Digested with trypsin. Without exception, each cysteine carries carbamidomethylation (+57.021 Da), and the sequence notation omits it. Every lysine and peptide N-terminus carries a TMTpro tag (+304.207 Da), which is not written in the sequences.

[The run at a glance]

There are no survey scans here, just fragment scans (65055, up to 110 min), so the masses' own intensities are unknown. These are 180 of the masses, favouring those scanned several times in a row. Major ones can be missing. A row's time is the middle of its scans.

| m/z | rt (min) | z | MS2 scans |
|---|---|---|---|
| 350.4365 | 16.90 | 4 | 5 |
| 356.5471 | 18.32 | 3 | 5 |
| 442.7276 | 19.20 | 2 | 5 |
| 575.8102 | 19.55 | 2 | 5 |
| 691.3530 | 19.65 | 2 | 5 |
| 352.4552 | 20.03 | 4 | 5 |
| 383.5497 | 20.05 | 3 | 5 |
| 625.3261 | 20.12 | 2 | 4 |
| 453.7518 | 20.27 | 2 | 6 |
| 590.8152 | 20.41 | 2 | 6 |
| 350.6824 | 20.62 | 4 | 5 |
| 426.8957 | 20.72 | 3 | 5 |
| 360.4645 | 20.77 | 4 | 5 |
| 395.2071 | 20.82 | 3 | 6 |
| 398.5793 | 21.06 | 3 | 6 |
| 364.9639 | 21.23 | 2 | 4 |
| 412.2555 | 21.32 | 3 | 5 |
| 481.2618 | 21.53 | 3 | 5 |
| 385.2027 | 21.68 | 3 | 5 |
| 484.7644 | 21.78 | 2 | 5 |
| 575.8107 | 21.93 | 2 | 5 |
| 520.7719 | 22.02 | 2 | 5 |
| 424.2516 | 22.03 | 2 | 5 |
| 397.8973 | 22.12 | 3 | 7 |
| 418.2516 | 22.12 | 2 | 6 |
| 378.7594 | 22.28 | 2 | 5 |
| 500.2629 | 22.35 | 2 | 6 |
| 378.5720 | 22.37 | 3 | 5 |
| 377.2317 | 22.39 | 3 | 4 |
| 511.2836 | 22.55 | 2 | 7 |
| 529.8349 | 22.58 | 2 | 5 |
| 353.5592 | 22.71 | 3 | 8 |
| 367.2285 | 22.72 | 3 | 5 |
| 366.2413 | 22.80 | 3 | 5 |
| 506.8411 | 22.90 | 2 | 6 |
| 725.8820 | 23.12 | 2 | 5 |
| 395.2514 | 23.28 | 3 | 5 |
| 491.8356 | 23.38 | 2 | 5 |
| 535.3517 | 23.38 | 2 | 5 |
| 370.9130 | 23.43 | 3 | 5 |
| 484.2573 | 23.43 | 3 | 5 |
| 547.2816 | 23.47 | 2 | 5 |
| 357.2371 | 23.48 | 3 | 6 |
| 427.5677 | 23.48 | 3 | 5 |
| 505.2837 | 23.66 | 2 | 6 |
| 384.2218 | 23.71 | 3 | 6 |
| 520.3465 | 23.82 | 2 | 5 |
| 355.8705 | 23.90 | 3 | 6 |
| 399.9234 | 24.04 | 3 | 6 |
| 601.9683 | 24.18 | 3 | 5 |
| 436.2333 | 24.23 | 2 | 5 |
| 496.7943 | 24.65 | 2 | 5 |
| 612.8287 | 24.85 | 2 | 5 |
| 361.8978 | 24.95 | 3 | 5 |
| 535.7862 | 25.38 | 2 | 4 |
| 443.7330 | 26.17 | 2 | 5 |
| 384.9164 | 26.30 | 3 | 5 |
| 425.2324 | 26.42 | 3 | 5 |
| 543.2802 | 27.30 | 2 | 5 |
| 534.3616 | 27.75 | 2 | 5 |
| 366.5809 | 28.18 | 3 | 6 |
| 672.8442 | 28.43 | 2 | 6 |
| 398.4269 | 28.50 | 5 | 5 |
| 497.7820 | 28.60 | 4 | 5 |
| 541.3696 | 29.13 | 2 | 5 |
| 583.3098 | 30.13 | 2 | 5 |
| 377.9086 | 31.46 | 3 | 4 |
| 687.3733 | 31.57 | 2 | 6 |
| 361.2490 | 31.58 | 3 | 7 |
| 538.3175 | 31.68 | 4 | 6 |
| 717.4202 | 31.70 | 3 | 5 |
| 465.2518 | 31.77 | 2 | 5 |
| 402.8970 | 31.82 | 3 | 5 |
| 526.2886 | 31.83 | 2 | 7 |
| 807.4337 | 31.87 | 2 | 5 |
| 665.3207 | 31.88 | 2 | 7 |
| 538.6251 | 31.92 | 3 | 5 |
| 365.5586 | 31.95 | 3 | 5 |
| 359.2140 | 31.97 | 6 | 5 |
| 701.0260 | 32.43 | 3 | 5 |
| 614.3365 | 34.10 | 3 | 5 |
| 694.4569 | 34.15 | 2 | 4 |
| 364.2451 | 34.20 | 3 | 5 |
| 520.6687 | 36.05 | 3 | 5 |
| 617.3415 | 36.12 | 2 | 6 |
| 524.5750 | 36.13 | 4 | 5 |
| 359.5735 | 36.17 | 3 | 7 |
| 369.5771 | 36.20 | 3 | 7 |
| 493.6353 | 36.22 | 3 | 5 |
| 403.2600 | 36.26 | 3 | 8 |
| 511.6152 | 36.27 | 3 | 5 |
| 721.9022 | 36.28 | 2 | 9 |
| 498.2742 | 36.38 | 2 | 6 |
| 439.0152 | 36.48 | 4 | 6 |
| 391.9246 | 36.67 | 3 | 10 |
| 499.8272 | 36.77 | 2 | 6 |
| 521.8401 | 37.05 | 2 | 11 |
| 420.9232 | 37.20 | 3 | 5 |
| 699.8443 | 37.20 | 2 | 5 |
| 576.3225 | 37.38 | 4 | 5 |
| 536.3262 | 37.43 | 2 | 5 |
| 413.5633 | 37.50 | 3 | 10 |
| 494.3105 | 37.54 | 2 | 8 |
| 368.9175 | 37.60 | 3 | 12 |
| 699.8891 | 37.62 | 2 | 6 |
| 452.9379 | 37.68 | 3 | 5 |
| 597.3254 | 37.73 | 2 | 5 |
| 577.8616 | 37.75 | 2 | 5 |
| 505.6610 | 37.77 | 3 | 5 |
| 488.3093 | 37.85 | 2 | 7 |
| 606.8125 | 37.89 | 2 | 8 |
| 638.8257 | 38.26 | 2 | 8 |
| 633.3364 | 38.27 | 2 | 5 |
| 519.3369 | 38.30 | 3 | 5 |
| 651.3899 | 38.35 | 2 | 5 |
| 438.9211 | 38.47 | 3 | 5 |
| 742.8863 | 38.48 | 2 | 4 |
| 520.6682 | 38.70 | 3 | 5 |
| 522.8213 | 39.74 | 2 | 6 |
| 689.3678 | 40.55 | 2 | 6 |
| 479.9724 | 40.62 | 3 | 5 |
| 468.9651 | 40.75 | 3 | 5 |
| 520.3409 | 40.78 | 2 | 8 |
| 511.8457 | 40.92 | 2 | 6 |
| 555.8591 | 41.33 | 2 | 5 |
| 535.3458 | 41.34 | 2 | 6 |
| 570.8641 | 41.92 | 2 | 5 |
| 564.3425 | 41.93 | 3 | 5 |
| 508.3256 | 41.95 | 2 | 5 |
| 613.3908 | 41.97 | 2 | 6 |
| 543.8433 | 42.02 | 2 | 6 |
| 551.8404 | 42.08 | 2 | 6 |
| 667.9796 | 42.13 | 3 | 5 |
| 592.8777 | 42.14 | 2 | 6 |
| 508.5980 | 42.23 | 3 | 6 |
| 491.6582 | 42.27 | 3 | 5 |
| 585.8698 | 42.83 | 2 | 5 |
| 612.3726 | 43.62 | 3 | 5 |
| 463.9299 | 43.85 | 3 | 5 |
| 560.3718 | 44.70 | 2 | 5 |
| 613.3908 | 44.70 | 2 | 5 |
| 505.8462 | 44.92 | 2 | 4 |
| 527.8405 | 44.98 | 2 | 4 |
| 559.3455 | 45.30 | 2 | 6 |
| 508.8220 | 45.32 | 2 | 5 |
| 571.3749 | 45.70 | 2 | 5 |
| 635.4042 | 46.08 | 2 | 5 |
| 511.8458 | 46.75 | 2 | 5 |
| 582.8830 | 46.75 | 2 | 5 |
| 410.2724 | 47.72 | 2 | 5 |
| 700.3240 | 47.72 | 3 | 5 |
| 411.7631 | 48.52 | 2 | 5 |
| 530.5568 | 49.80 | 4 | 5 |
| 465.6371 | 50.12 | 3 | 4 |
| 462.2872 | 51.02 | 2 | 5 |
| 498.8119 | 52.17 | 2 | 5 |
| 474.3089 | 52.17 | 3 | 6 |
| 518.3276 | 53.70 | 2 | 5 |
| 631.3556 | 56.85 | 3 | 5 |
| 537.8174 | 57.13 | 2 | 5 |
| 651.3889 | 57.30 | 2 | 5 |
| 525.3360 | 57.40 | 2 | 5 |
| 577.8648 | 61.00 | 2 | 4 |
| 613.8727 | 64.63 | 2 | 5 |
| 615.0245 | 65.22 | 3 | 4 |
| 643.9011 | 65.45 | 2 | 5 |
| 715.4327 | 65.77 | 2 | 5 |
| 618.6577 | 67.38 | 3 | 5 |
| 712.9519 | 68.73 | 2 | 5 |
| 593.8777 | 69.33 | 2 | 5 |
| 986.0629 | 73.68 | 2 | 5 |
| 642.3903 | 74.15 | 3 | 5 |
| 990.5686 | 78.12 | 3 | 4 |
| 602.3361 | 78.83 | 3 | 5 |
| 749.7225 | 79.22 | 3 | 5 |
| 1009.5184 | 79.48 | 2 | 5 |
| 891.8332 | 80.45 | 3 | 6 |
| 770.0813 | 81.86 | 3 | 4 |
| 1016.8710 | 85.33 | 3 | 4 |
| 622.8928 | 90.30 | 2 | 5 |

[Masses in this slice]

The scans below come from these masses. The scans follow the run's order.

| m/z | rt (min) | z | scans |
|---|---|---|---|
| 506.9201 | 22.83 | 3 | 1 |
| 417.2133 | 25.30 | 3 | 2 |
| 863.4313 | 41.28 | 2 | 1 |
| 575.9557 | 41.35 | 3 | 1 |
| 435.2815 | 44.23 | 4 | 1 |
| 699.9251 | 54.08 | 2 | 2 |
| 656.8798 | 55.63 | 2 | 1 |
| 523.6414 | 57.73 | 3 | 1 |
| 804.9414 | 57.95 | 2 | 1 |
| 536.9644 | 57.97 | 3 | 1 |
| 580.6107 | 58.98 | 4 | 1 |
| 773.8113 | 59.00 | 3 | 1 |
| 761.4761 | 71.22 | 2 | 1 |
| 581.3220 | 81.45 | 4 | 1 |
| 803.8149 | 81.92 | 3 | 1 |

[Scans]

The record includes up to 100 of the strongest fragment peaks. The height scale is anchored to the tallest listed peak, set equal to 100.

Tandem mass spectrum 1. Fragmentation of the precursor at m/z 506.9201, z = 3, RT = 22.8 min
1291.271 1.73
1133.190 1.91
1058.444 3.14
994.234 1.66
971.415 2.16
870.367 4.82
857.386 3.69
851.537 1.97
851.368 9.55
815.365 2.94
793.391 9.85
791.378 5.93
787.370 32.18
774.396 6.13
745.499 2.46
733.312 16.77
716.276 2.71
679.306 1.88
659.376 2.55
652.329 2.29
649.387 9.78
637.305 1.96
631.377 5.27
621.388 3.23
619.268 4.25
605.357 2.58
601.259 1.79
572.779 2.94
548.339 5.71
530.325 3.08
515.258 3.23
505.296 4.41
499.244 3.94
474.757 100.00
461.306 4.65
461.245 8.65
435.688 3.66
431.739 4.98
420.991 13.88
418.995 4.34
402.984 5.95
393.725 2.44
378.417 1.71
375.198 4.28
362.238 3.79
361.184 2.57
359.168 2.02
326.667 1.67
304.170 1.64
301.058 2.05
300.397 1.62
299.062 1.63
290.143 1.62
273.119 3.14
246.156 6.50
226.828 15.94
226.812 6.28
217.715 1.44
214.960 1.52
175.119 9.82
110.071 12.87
Proposed sequence: GVSTHNEDEAR
ID confidence: 0.99
Labelled peaks: 110.071 -> imm H, 175.119 -> y1, 246.156 -> y2, 362.238 -> b1, 375.198 -> y3, 393.725 -> b5²⁺, 435.688 -> y7²⁺, 461.306 -> b2, 515.258 -> b7²⁺, 530.325 -> b3-H2O, 548.339 -> b3, 572.779 -> b8²⁺, 601.259 -> y5-H2O, 619.268 -> y5, 621.388 -> a4, 631.377 -> b4-H2O, 637.305 -> b9²⁺, 649.387 -> b4, 716.276 -> y6-NH3, 733.312 -> y6, 870.367 -> y7, 971.415 -> y8, 1058.444 -> y9

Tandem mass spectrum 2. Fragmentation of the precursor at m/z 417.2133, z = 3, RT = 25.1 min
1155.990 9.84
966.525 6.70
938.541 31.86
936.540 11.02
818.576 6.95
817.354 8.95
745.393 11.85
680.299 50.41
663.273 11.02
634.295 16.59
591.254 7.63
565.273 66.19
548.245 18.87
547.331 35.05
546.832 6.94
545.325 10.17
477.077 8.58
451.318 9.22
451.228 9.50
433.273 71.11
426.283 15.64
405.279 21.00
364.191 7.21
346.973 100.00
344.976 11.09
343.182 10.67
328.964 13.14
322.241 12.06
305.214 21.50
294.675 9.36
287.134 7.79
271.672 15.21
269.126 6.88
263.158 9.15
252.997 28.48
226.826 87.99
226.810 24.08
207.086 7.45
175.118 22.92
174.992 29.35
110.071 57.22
Proposed sequence: QHN(+0.98)NFER
ID confidence: 0.99
Labelled peaks: 110.071 -> imm H, 175.118 -> y1, 287.134 -> y2-NH3, 305.214 -> tag ion, 343.182 -> b3²⁺, 405.279 -> a1, 433.273 -> b1, 451.228 -> y3, 548.245 -> y4-NH3, 565.273 -> y4, 663.273 -> y5-NH3, 680.299 -> y5, 817.354 -> y6

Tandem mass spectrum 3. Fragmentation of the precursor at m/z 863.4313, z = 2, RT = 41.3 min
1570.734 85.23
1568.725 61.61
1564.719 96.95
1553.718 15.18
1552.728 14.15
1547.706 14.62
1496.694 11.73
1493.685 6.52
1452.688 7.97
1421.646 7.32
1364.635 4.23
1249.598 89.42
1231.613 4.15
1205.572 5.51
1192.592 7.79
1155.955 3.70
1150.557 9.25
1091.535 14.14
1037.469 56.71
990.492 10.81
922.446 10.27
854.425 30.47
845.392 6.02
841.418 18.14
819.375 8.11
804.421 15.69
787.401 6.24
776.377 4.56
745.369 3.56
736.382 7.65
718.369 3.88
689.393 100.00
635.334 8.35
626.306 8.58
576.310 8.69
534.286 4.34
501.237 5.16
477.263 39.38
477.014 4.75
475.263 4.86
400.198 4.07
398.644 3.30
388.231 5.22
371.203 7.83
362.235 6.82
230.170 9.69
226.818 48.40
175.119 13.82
Proposed sequence: GDGTTGEDITSNVR
ID confidence: 0.99
Labelled peaks: 175.119 -> y1, 362.235 -> b1, 371.203 -> y3-NH3, 388.231 -> y3, 475.263 -> y4, 477.263 -> b2, 534.286 -> b3, 576.310 -> y5, 635.334 -> b4, 689.393 -> y6, 718.369 -> b5-H2O, 736.382 -> b5, 787.401 -> y7-NH3, 804.421 -> y7, 854.425 -> parent-H2O²⁺, 922.446 -> b7, 990.492 -> y9, 1037.469 -> b8, 1091.535 -> y10, 1150.557 -> b9, 1192.592 -> y11, 1249.598 -> y12, 1364.635 -> y13, 1452.688 -> b12

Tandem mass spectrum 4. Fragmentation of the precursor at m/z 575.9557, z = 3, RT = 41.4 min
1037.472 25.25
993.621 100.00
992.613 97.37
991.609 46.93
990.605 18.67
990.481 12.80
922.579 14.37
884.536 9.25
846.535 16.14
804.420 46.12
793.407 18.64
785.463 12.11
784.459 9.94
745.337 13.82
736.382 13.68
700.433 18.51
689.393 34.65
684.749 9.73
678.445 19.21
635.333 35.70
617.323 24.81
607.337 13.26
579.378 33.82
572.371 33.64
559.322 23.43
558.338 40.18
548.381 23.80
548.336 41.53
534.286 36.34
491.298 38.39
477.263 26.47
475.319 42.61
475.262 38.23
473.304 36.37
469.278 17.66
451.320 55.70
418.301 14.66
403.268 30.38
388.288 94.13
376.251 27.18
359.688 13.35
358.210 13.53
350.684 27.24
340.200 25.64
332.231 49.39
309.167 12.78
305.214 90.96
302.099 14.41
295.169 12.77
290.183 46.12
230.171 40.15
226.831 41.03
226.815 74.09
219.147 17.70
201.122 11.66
Same neutral mass as scan 3, at another charge and at about the same time. Shared peaks include that scan's b3, b4, b5, b8, y4, y6, y7 and y9.
Proposed sequence: GDGTTGEDITSNVR
ID confidence: 0.99
Labelled peaks: 305.214 -> tag ion, 475.262 -> y4, 477.263 -> b2, 534.286 -> b3, 607.337 -> a4, 617.323 -> b4-H2O, 635.333 -> b4, 689.393 -> y6, 736.382 -> b5, 793.407 -> b6, 804.420 -> y7, 990.481 -> y9, 1037.472 -> b8

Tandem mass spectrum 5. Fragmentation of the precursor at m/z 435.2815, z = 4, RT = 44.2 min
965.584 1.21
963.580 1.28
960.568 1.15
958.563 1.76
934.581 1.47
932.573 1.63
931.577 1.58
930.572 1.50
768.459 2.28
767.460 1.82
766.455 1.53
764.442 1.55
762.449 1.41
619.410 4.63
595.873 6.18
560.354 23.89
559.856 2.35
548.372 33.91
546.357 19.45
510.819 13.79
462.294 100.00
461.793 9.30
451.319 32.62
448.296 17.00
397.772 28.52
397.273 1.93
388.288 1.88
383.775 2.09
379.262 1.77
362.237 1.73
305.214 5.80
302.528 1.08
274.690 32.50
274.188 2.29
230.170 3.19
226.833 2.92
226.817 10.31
Proposed sequence: GKEPVAPK
ID confidence: 0.99
Labelled peaks: 274.690 -> y2²⁺, 305.214 -> tag ion, 362.237 -> b1, 397.772 -> b2²⁺, 451.319 -> y1, 462.294 -> b3²⁺, 510.819 -> b4²⁺, 548.372 -> y2, 560.354 -> b5²⁺, 595.873 -> b6²⁺, 619.410 -> y3

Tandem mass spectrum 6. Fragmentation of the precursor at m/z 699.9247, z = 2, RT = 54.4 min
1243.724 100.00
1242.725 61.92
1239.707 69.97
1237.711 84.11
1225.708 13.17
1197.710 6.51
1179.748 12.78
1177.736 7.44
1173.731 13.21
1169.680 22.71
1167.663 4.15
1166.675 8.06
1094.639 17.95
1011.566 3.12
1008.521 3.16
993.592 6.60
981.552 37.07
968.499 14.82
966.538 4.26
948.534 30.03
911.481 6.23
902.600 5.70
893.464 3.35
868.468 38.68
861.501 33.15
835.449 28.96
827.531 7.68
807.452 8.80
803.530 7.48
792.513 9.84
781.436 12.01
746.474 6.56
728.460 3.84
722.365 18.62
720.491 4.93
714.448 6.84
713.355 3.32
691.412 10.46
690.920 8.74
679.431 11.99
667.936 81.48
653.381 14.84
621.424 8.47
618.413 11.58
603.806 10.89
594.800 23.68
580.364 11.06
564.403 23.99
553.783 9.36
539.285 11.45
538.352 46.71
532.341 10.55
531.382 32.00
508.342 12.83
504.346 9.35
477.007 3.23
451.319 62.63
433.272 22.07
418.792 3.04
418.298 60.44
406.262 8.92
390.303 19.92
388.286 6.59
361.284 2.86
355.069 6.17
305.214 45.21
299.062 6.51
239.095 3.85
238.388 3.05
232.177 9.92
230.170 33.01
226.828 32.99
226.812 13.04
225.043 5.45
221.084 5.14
Proposed sequence: ILSQDSK
ID confidence: 0.99
Labelled peaks: 305.214 -> tag ion, 390.303 -> a1, 418.298 -> b1, 451.319 -> y1, 531.382 -> b2, 538.352 -> y2, 618.413 -> b3, 653.381 -> y3, 690.920 -> parent-H2O²⁺, 691.412 -> parent-NH3²⁺, 728.460 -> b4-H2O, 746.474 -> b4, 781.436 -> y4, 861.501 -> b5, 868.468 -> y5, 948.534 -> b6, 981.552 -> y6

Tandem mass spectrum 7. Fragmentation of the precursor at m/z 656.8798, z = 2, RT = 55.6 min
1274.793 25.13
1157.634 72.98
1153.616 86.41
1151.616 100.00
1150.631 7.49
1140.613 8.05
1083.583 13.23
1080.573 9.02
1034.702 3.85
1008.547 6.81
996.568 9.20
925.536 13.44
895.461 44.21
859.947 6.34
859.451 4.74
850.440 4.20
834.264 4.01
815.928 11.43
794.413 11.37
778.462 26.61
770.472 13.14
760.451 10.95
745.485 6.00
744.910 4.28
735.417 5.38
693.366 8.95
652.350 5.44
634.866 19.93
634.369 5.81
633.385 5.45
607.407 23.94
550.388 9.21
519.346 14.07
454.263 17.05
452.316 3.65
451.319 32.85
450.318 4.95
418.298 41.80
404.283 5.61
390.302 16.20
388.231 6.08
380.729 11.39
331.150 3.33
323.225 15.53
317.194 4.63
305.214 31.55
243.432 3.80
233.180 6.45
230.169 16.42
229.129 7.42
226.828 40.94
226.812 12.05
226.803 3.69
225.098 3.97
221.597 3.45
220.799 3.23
Proposed sequence: ITTGTFAAAR
ID confidence: 0.99
Labelled peaks: 229.129 -> y2-NH3, 305.214 -> tag ion, 317.194 -> y3, 388.231 -> y4, 390.302 -> a1, 418.298 -> b1, 519.346 -> b2, 693.366 -> y7, 760.451 -> b5-H2O, 778.462 -> b5, 794.413 -> y8, 895.461 -> y9, 925.536 -> b6, 996.568 -> b7

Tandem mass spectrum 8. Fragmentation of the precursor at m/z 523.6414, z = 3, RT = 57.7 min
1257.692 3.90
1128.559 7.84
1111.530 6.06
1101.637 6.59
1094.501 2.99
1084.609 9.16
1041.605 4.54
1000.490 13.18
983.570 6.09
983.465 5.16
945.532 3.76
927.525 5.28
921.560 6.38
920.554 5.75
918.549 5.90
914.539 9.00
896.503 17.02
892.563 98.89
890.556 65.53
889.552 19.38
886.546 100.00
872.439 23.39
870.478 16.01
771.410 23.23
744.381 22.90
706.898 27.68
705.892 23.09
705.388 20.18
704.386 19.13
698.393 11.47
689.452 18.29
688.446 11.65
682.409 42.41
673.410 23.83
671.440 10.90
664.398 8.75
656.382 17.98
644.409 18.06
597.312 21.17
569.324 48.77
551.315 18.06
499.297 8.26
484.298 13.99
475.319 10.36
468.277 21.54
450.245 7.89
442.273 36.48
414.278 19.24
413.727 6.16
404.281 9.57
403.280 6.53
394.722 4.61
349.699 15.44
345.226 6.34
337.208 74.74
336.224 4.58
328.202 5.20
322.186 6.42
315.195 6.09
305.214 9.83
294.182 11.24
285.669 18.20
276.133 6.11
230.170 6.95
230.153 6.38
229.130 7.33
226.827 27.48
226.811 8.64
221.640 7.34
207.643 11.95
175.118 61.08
Proposed sequence: YTLVDTAGLRR
ID confidence: 0.99
Labelled peaks: 175.118 -> y1, 305.214 -> tag ion, 328.202 -> y6-H2O²⁺, 337.208 -> y6²⁺, 394.722 -> y7²⁺, 468.277 -> b1, 484.298 -> y4-NH3, 569.324 -> b2, 656.382 -> y6-NH3, 664.398 -> b3-H2O, 673.410 -> y6, 682.409 -> b3, 771.410 -> y7-NH3, 870.478 -> y8-NH3, 896.503 -> b5, 983.570 -> y9-NH3, 1084.609 -> y10-NH3, 1101.637 -> y10
Apparently also in the isolation window: HQQQFFQFR [z=3] - 322.186 -> y2, 450.245 -> y3, 597.312 -> y4, 698.393 -> b3, 744.381 -> y5, 872.439 -> y6, 1128.559 -> y8

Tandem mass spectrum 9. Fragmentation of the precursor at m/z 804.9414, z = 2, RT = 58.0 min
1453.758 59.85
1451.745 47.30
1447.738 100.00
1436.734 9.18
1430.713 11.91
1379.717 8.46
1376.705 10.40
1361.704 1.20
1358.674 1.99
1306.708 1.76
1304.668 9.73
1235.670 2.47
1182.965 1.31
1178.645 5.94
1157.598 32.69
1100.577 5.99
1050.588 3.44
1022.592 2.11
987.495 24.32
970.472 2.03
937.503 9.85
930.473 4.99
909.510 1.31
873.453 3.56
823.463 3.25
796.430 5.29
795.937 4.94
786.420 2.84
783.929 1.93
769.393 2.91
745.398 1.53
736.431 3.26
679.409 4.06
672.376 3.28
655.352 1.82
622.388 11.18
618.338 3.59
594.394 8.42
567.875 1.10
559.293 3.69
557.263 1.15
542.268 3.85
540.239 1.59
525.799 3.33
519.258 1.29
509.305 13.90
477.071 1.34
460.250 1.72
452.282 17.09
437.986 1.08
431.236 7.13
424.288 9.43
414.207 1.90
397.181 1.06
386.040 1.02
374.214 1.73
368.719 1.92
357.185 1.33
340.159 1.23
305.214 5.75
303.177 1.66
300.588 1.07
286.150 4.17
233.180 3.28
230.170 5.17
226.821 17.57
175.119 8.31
Proposed sequence: FGIGGSNLQGAQR
ID confidence: 0.99
Labelled peaks: 175.119 -> y1, 286.150 -> y2-NH3, 303.177 -> y2, 305.214 -> tag ion, 357.185 -> y3-NH3, 374.214 -> y3, 414.207 -> y4-NH3, 424.288 -> a1, 431.236 -> y4, 452.282 -> b1, 509.305 -> b2, 542.268 -> y5-NH3, 559.293 -> y5, 594.394 -> a3, 622.388 -> b3, 655.352 -> y6-NH3, 672.376 -> y6, 679.409 -> b4, 736.431 -> b5, 769.393 -> y7-NH3, 786.420 -> y7, 795.937 -> parent-H2O²⁺, 796.430 -> parent-NH3²⁺, 823.463 -> b6, 873.453 -> y8, 909.510 -> a7, 930.473 -> y9, 937.503 -> b7, 970.472 -> y10-NH3, 987.495 -> y10, 1022.592 -> a8, 1050.588 -> b8, 1100.577 -> y11, 1157.598 -> y12, 1178.645 -> b9, 1235.670 -> b10, 1306.708 -> b11

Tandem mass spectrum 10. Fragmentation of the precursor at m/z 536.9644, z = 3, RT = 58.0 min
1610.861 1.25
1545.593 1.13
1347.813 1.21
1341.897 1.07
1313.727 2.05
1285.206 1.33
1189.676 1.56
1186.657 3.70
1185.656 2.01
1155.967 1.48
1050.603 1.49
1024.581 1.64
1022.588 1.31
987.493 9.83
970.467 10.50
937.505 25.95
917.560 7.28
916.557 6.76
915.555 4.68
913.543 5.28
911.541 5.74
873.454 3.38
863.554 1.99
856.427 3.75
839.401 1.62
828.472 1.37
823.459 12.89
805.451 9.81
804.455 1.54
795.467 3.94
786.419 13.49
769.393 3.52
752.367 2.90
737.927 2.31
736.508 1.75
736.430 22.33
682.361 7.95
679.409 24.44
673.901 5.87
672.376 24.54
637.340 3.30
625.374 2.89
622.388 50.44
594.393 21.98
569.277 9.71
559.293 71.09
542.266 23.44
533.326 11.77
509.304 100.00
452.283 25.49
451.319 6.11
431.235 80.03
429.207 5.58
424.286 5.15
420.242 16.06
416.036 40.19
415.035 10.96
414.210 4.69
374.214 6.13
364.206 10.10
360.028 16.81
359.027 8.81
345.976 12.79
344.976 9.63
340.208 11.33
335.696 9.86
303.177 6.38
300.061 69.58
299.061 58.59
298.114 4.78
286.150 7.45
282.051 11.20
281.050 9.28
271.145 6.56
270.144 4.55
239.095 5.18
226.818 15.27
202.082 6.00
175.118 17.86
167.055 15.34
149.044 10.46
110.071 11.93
The same neutral mass as scan 9, at another charge and at about the same time. Recurring here: that scan's y2, y3, y4, y5, y6, y7, y8 and y10.
Proposed sequence: FGIGGSNLQGAQR
ID confidence: 0.99
Labelled peaks: 175.118 -> y1, 202.082 -> internal-SN, 286.150 -> y2-NH3, 303.177 -> y2, 374.214 -> y3, 414.210 -> y4-NH3, 424.286 -> a1, 431.235 -> y4, 452.283 -> b1, 509.304 -> b2, 542.266 -> y5-NH3, 559.293 -> y5, 594.393 -> a3, 622.388 -> b3, 672.376 -> y6, 679.409 -> b4, 736.430 -> b5, 769.393 -> y7-NH3, 786.419 -> y7, 795.467 -> a6, 805.451 -> b6-H2O, 823.459 -> b6, 856.427 -> y8-NH3, 873.454 -> y8, 937.505 -> b7, 970.467 -> y10-NH3, 987.493 -> y10

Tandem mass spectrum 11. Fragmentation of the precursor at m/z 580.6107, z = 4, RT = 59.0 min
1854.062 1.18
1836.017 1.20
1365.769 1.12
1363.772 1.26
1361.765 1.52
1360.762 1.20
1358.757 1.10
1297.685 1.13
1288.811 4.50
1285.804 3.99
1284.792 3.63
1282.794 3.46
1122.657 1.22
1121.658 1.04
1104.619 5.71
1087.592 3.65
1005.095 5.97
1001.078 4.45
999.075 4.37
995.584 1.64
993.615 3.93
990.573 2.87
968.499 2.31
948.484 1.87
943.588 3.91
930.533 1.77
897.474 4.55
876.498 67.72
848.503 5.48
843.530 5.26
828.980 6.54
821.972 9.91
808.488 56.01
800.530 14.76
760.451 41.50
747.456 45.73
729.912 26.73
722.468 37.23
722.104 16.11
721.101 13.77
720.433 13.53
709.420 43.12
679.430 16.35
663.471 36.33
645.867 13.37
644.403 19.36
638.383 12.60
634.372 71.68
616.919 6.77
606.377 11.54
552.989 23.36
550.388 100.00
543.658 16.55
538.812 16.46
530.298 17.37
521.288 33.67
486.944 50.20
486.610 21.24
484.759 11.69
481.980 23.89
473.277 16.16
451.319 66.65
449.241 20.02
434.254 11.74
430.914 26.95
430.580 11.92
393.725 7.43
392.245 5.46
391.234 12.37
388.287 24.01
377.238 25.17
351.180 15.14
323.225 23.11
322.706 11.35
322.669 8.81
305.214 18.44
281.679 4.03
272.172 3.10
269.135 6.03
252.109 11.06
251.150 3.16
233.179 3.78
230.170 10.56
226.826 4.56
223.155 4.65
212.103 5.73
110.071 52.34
Proposed sequence: ESILEPNKHIVK
ID confidence: 0.99
Labelled peaks: 110.071 -> imm H, 212.103 -> internal-PN, 223.155 -> internal-HI-CO, 251.150 -> internal-HI, 305.214 -> tag ion, 434.254 -> b1, 451.319 -> y1, 481.980 -> y7³⁺, 521.288 -> b2, 550.388 -> y2, 552.989 -> b9³⁺, 606.377 -> a3, 616.919 -> y5²⁺, 634.372 -> b3, 644.403 -> internal-PNK, 663.471 -> y3, 722.468 -> y7²⁺, 747.456 -> b4, 760.451 -> b8²⁺, 800.530 -> y4, 828.980 -> b9²⁺, 843.530 -> y9²⁺, 848.503 -> a5, 876.498 -> b5, 943.588 -> y11²⁺, 993.615 -> internal-PNKHIV, 1087.592 -> b7

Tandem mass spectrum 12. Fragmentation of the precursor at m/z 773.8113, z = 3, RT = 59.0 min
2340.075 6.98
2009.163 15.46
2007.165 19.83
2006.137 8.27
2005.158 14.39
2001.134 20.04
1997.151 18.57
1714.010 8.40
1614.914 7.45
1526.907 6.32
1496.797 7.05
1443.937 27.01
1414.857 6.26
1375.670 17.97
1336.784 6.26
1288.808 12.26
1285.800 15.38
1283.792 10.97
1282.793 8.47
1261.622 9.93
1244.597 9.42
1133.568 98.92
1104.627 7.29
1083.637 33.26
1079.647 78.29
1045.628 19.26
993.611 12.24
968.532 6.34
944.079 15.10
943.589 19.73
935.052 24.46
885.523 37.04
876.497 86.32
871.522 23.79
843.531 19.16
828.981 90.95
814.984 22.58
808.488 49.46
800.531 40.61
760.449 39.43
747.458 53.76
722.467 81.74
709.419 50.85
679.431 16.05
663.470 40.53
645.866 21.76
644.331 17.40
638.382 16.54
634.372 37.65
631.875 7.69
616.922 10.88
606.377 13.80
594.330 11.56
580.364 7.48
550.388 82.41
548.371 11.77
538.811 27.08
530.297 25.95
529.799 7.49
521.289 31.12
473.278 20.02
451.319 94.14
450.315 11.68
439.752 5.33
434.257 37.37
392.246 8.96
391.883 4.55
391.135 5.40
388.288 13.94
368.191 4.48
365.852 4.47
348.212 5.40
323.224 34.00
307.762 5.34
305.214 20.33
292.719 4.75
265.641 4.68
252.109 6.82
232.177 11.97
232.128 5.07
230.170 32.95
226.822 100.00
The same neutral mass as scan 11, in a different charge state and at about the same time. The peaks in common include scan 11's y1, y2, y3, y4, y5²⁺, y7²⁺, y9²⁺ and y11²⁺.
Proposed sequence: ESILEPNKHIVK
ID confidence: 0.99
Labelled peaks: 305.214 -> tag ion, 434.257 -> b1, 451.319 -> y1, 521.289 -> b2, 550.388 -> y2, 606.377 -> a3, 616.922 -> y5²⁺, 634.372 -> b3, 663.470 -> y3, 722.467 -> y7²⁺, 747.458 -> b4, 760.449 -> b8²⁺, 800.531 -> y4, 828.981 -> b9²⁺, 843.531 -> y9²⁺, 876.497 -> b5, 885.523 -> b10²⁺, 935.052 -> b11²⁺, 943.589 -> y11²⁺, 993.611 -> internal-PNKHIV, 1443.937 -> y7

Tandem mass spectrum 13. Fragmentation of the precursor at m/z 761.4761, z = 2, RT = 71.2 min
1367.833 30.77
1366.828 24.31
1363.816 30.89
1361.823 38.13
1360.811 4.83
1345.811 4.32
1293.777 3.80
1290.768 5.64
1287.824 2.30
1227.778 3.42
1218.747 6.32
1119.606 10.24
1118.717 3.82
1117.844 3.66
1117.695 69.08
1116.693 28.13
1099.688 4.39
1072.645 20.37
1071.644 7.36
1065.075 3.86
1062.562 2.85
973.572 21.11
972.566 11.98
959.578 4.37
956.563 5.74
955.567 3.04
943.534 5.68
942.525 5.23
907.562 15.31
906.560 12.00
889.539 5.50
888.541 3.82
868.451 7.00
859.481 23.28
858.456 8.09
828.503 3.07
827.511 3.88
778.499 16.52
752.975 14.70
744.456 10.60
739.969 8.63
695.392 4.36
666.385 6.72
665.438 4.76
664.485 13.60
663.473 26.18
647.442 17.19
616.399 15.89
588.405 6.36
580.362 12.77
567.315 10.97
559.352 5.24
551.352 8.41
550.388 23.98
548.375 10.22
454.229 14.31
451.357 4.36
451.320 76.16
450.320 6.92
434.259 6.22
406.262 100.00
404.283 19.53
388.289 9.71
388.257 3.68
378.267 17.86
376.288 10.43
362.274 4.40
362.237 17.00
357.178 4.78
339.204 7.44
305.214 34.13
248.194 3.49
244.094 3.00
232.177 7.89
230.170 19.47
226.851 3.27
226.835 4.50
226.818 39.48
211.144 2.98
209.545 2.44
Proposed sequence: TPIQDLVK
ID confidence: 0.99
Labelled peaks: 305.214 -> tag ion, 339.204 -> internal-PIQ, 357.178 -> internal-IQD, 378.267 -> a1, 406.262 -> b1, 451.320 -> y1, 454.229 -> internal-PIQD, 550.388 -> y2, 567.315 -> internal-PIQDL, 588.405 -> a3, 616.399 -> b3, 663.473 -> y3, 666.385 -> internal-PIQDLV, 744.456 -> b4, 778.499 -> y4, 859.481 -> b5, 888.541 -> y5-H2O, 889.539 -> y5-NH3, 906.560 -> y5, 972.566 -> b6, 1071.644 -> b7, 1116.693 -> y7

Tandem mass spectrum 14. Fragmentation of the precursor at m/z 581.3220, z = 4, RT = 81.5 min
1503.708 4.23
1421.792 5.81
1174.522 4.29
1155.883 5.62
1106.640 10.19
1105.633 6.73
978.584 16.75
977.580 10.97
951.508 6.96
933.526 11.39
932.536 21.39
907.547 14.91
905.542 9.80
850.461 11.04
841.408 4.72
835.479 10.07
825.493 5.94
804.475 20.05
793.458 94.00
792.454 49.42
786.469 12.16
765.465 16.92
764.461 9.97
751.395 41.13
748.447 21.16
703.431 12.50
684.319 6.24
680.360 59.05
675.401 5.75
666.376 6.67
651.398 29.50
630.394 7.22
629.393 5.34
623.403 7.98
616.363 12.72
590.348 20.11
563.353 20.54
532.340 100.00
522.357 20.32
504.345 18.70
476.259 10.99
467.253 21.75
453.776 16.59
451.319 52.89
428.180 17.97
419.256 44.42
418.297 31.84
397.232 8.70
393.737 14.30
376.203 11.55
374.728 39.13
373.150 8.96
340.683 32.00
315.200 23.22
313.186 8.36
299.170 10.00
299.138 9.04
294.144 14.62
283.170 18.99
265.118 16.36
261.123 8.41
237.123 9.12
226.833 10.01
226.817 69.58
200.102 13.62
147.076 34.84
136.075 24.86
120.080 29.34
Proposed sequence: LM(+15.99)DAVTYYLPSPAEK
ID confidence: 0.90
Labelled peaks: 136.075 -> imm Y, 374.728 -> y4²⁺, 418.297 -> b1, 428.180 -> internal-TYY, 451.319 -> y1, 616.363 -> b3-CH4SO, 651.398 -> y3, 680.360 -> b3, 748.447 -> y4, 751.395 -> b4, 786.469 -> b5-CH4SO, 835.479 -> y5, 850.461 -> b5, 932.536 -> y6, 951.508 -> b6

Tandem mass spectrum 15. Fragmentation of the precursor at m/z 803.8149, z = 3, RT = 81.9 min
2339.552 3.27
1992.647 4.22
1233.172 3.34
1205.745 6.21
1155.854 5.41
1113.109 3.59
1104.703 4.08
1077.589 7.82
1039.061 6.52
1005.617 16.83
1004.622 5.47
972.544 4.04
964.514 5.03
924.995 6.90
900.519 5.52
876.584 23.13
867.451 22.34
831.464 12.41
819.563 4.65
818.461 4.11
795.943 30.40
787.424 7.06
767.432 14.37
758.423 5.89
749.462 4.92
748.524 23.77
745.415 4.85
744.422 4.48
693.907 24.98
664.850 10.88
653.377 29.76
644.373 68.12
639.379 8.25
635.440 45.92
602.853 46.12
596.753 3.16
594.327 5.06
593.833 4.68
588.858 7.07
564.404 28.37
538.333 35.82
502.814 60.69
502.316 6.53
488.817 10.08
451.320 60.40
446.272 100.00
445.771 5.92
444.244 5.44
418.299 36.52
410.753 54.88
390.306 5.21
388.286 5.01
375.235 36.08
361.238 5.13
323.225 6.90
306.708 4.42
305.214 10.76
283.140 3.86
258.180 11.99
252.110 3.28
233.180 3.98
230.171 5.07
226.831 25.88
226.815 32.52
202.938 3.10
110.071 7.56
Proposed sequence: IPPHAALAETVEGAIAIK
ID confidence: 0.99
Labelled peaks: 110.071 -> imm H, 305.214 -> tag ion, 375.235 -> b4²⁺, 390.306 -> a1, 410.753 -> b5²⁺, 418.299 -> b1, 446.272 -> b6²⁺, 451.320 -> y1, 502.814 -> b7²⁺, 538.333 -> b8²⁺, 564.404 -> y2, 602.853 -> b9²⁺, 635.440 -> y3, 644.373 -> b10-H2O²⁺, 653.377 -> b10²⁺, 693.907 -> b11-H2O²⁺, 748.524 -> y4, 749.462 -> b4, 758.423 -> b12-H2O²⁺, 767.432 -> b12²⁺, 795.943 -> b13²⁺, 819.563 -> y5, 831.464 -> b14²⁺, 876.584 -> y6, 1004.622 -> b7, 1005.617 -> y7, 1104.703 -> y8, 1205.745 -> y9

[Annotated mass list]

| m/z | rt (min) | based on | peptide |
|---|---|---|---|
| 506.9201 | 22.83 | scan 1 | GVSTHNEDEAR |
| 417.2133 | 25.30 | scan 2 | QHN(+0.98)NFER |
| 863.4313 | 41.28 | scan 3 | GDGTTGEDITSNVR |
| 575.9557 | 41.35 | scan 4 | GDGTTGEDITSNVR |
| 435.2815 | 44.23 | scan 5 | GKEPVAPK |
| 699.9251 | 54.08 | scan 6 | ILSQDSK |
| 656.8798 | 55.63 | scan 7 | ITTGTFAAAR |
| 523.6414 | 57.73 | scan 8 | YTLVDTAGLRR |
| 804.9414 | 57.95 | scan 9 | FGIGGSNLQGAQR |
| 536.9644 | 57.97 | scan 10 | FGIGGSNLQGAQR |
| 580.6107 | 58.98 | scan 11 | ESILEPNKHIVK |
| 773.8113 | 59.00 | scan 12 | ESILEPNKHIVK |
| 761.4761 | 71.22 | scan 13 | TPIQDLVK |
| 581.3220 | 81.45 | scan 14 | LM(+15.99)DAVTYYLPSPAEK |
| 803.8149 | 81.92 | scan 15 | IPPHAALAETVEGAIAIK |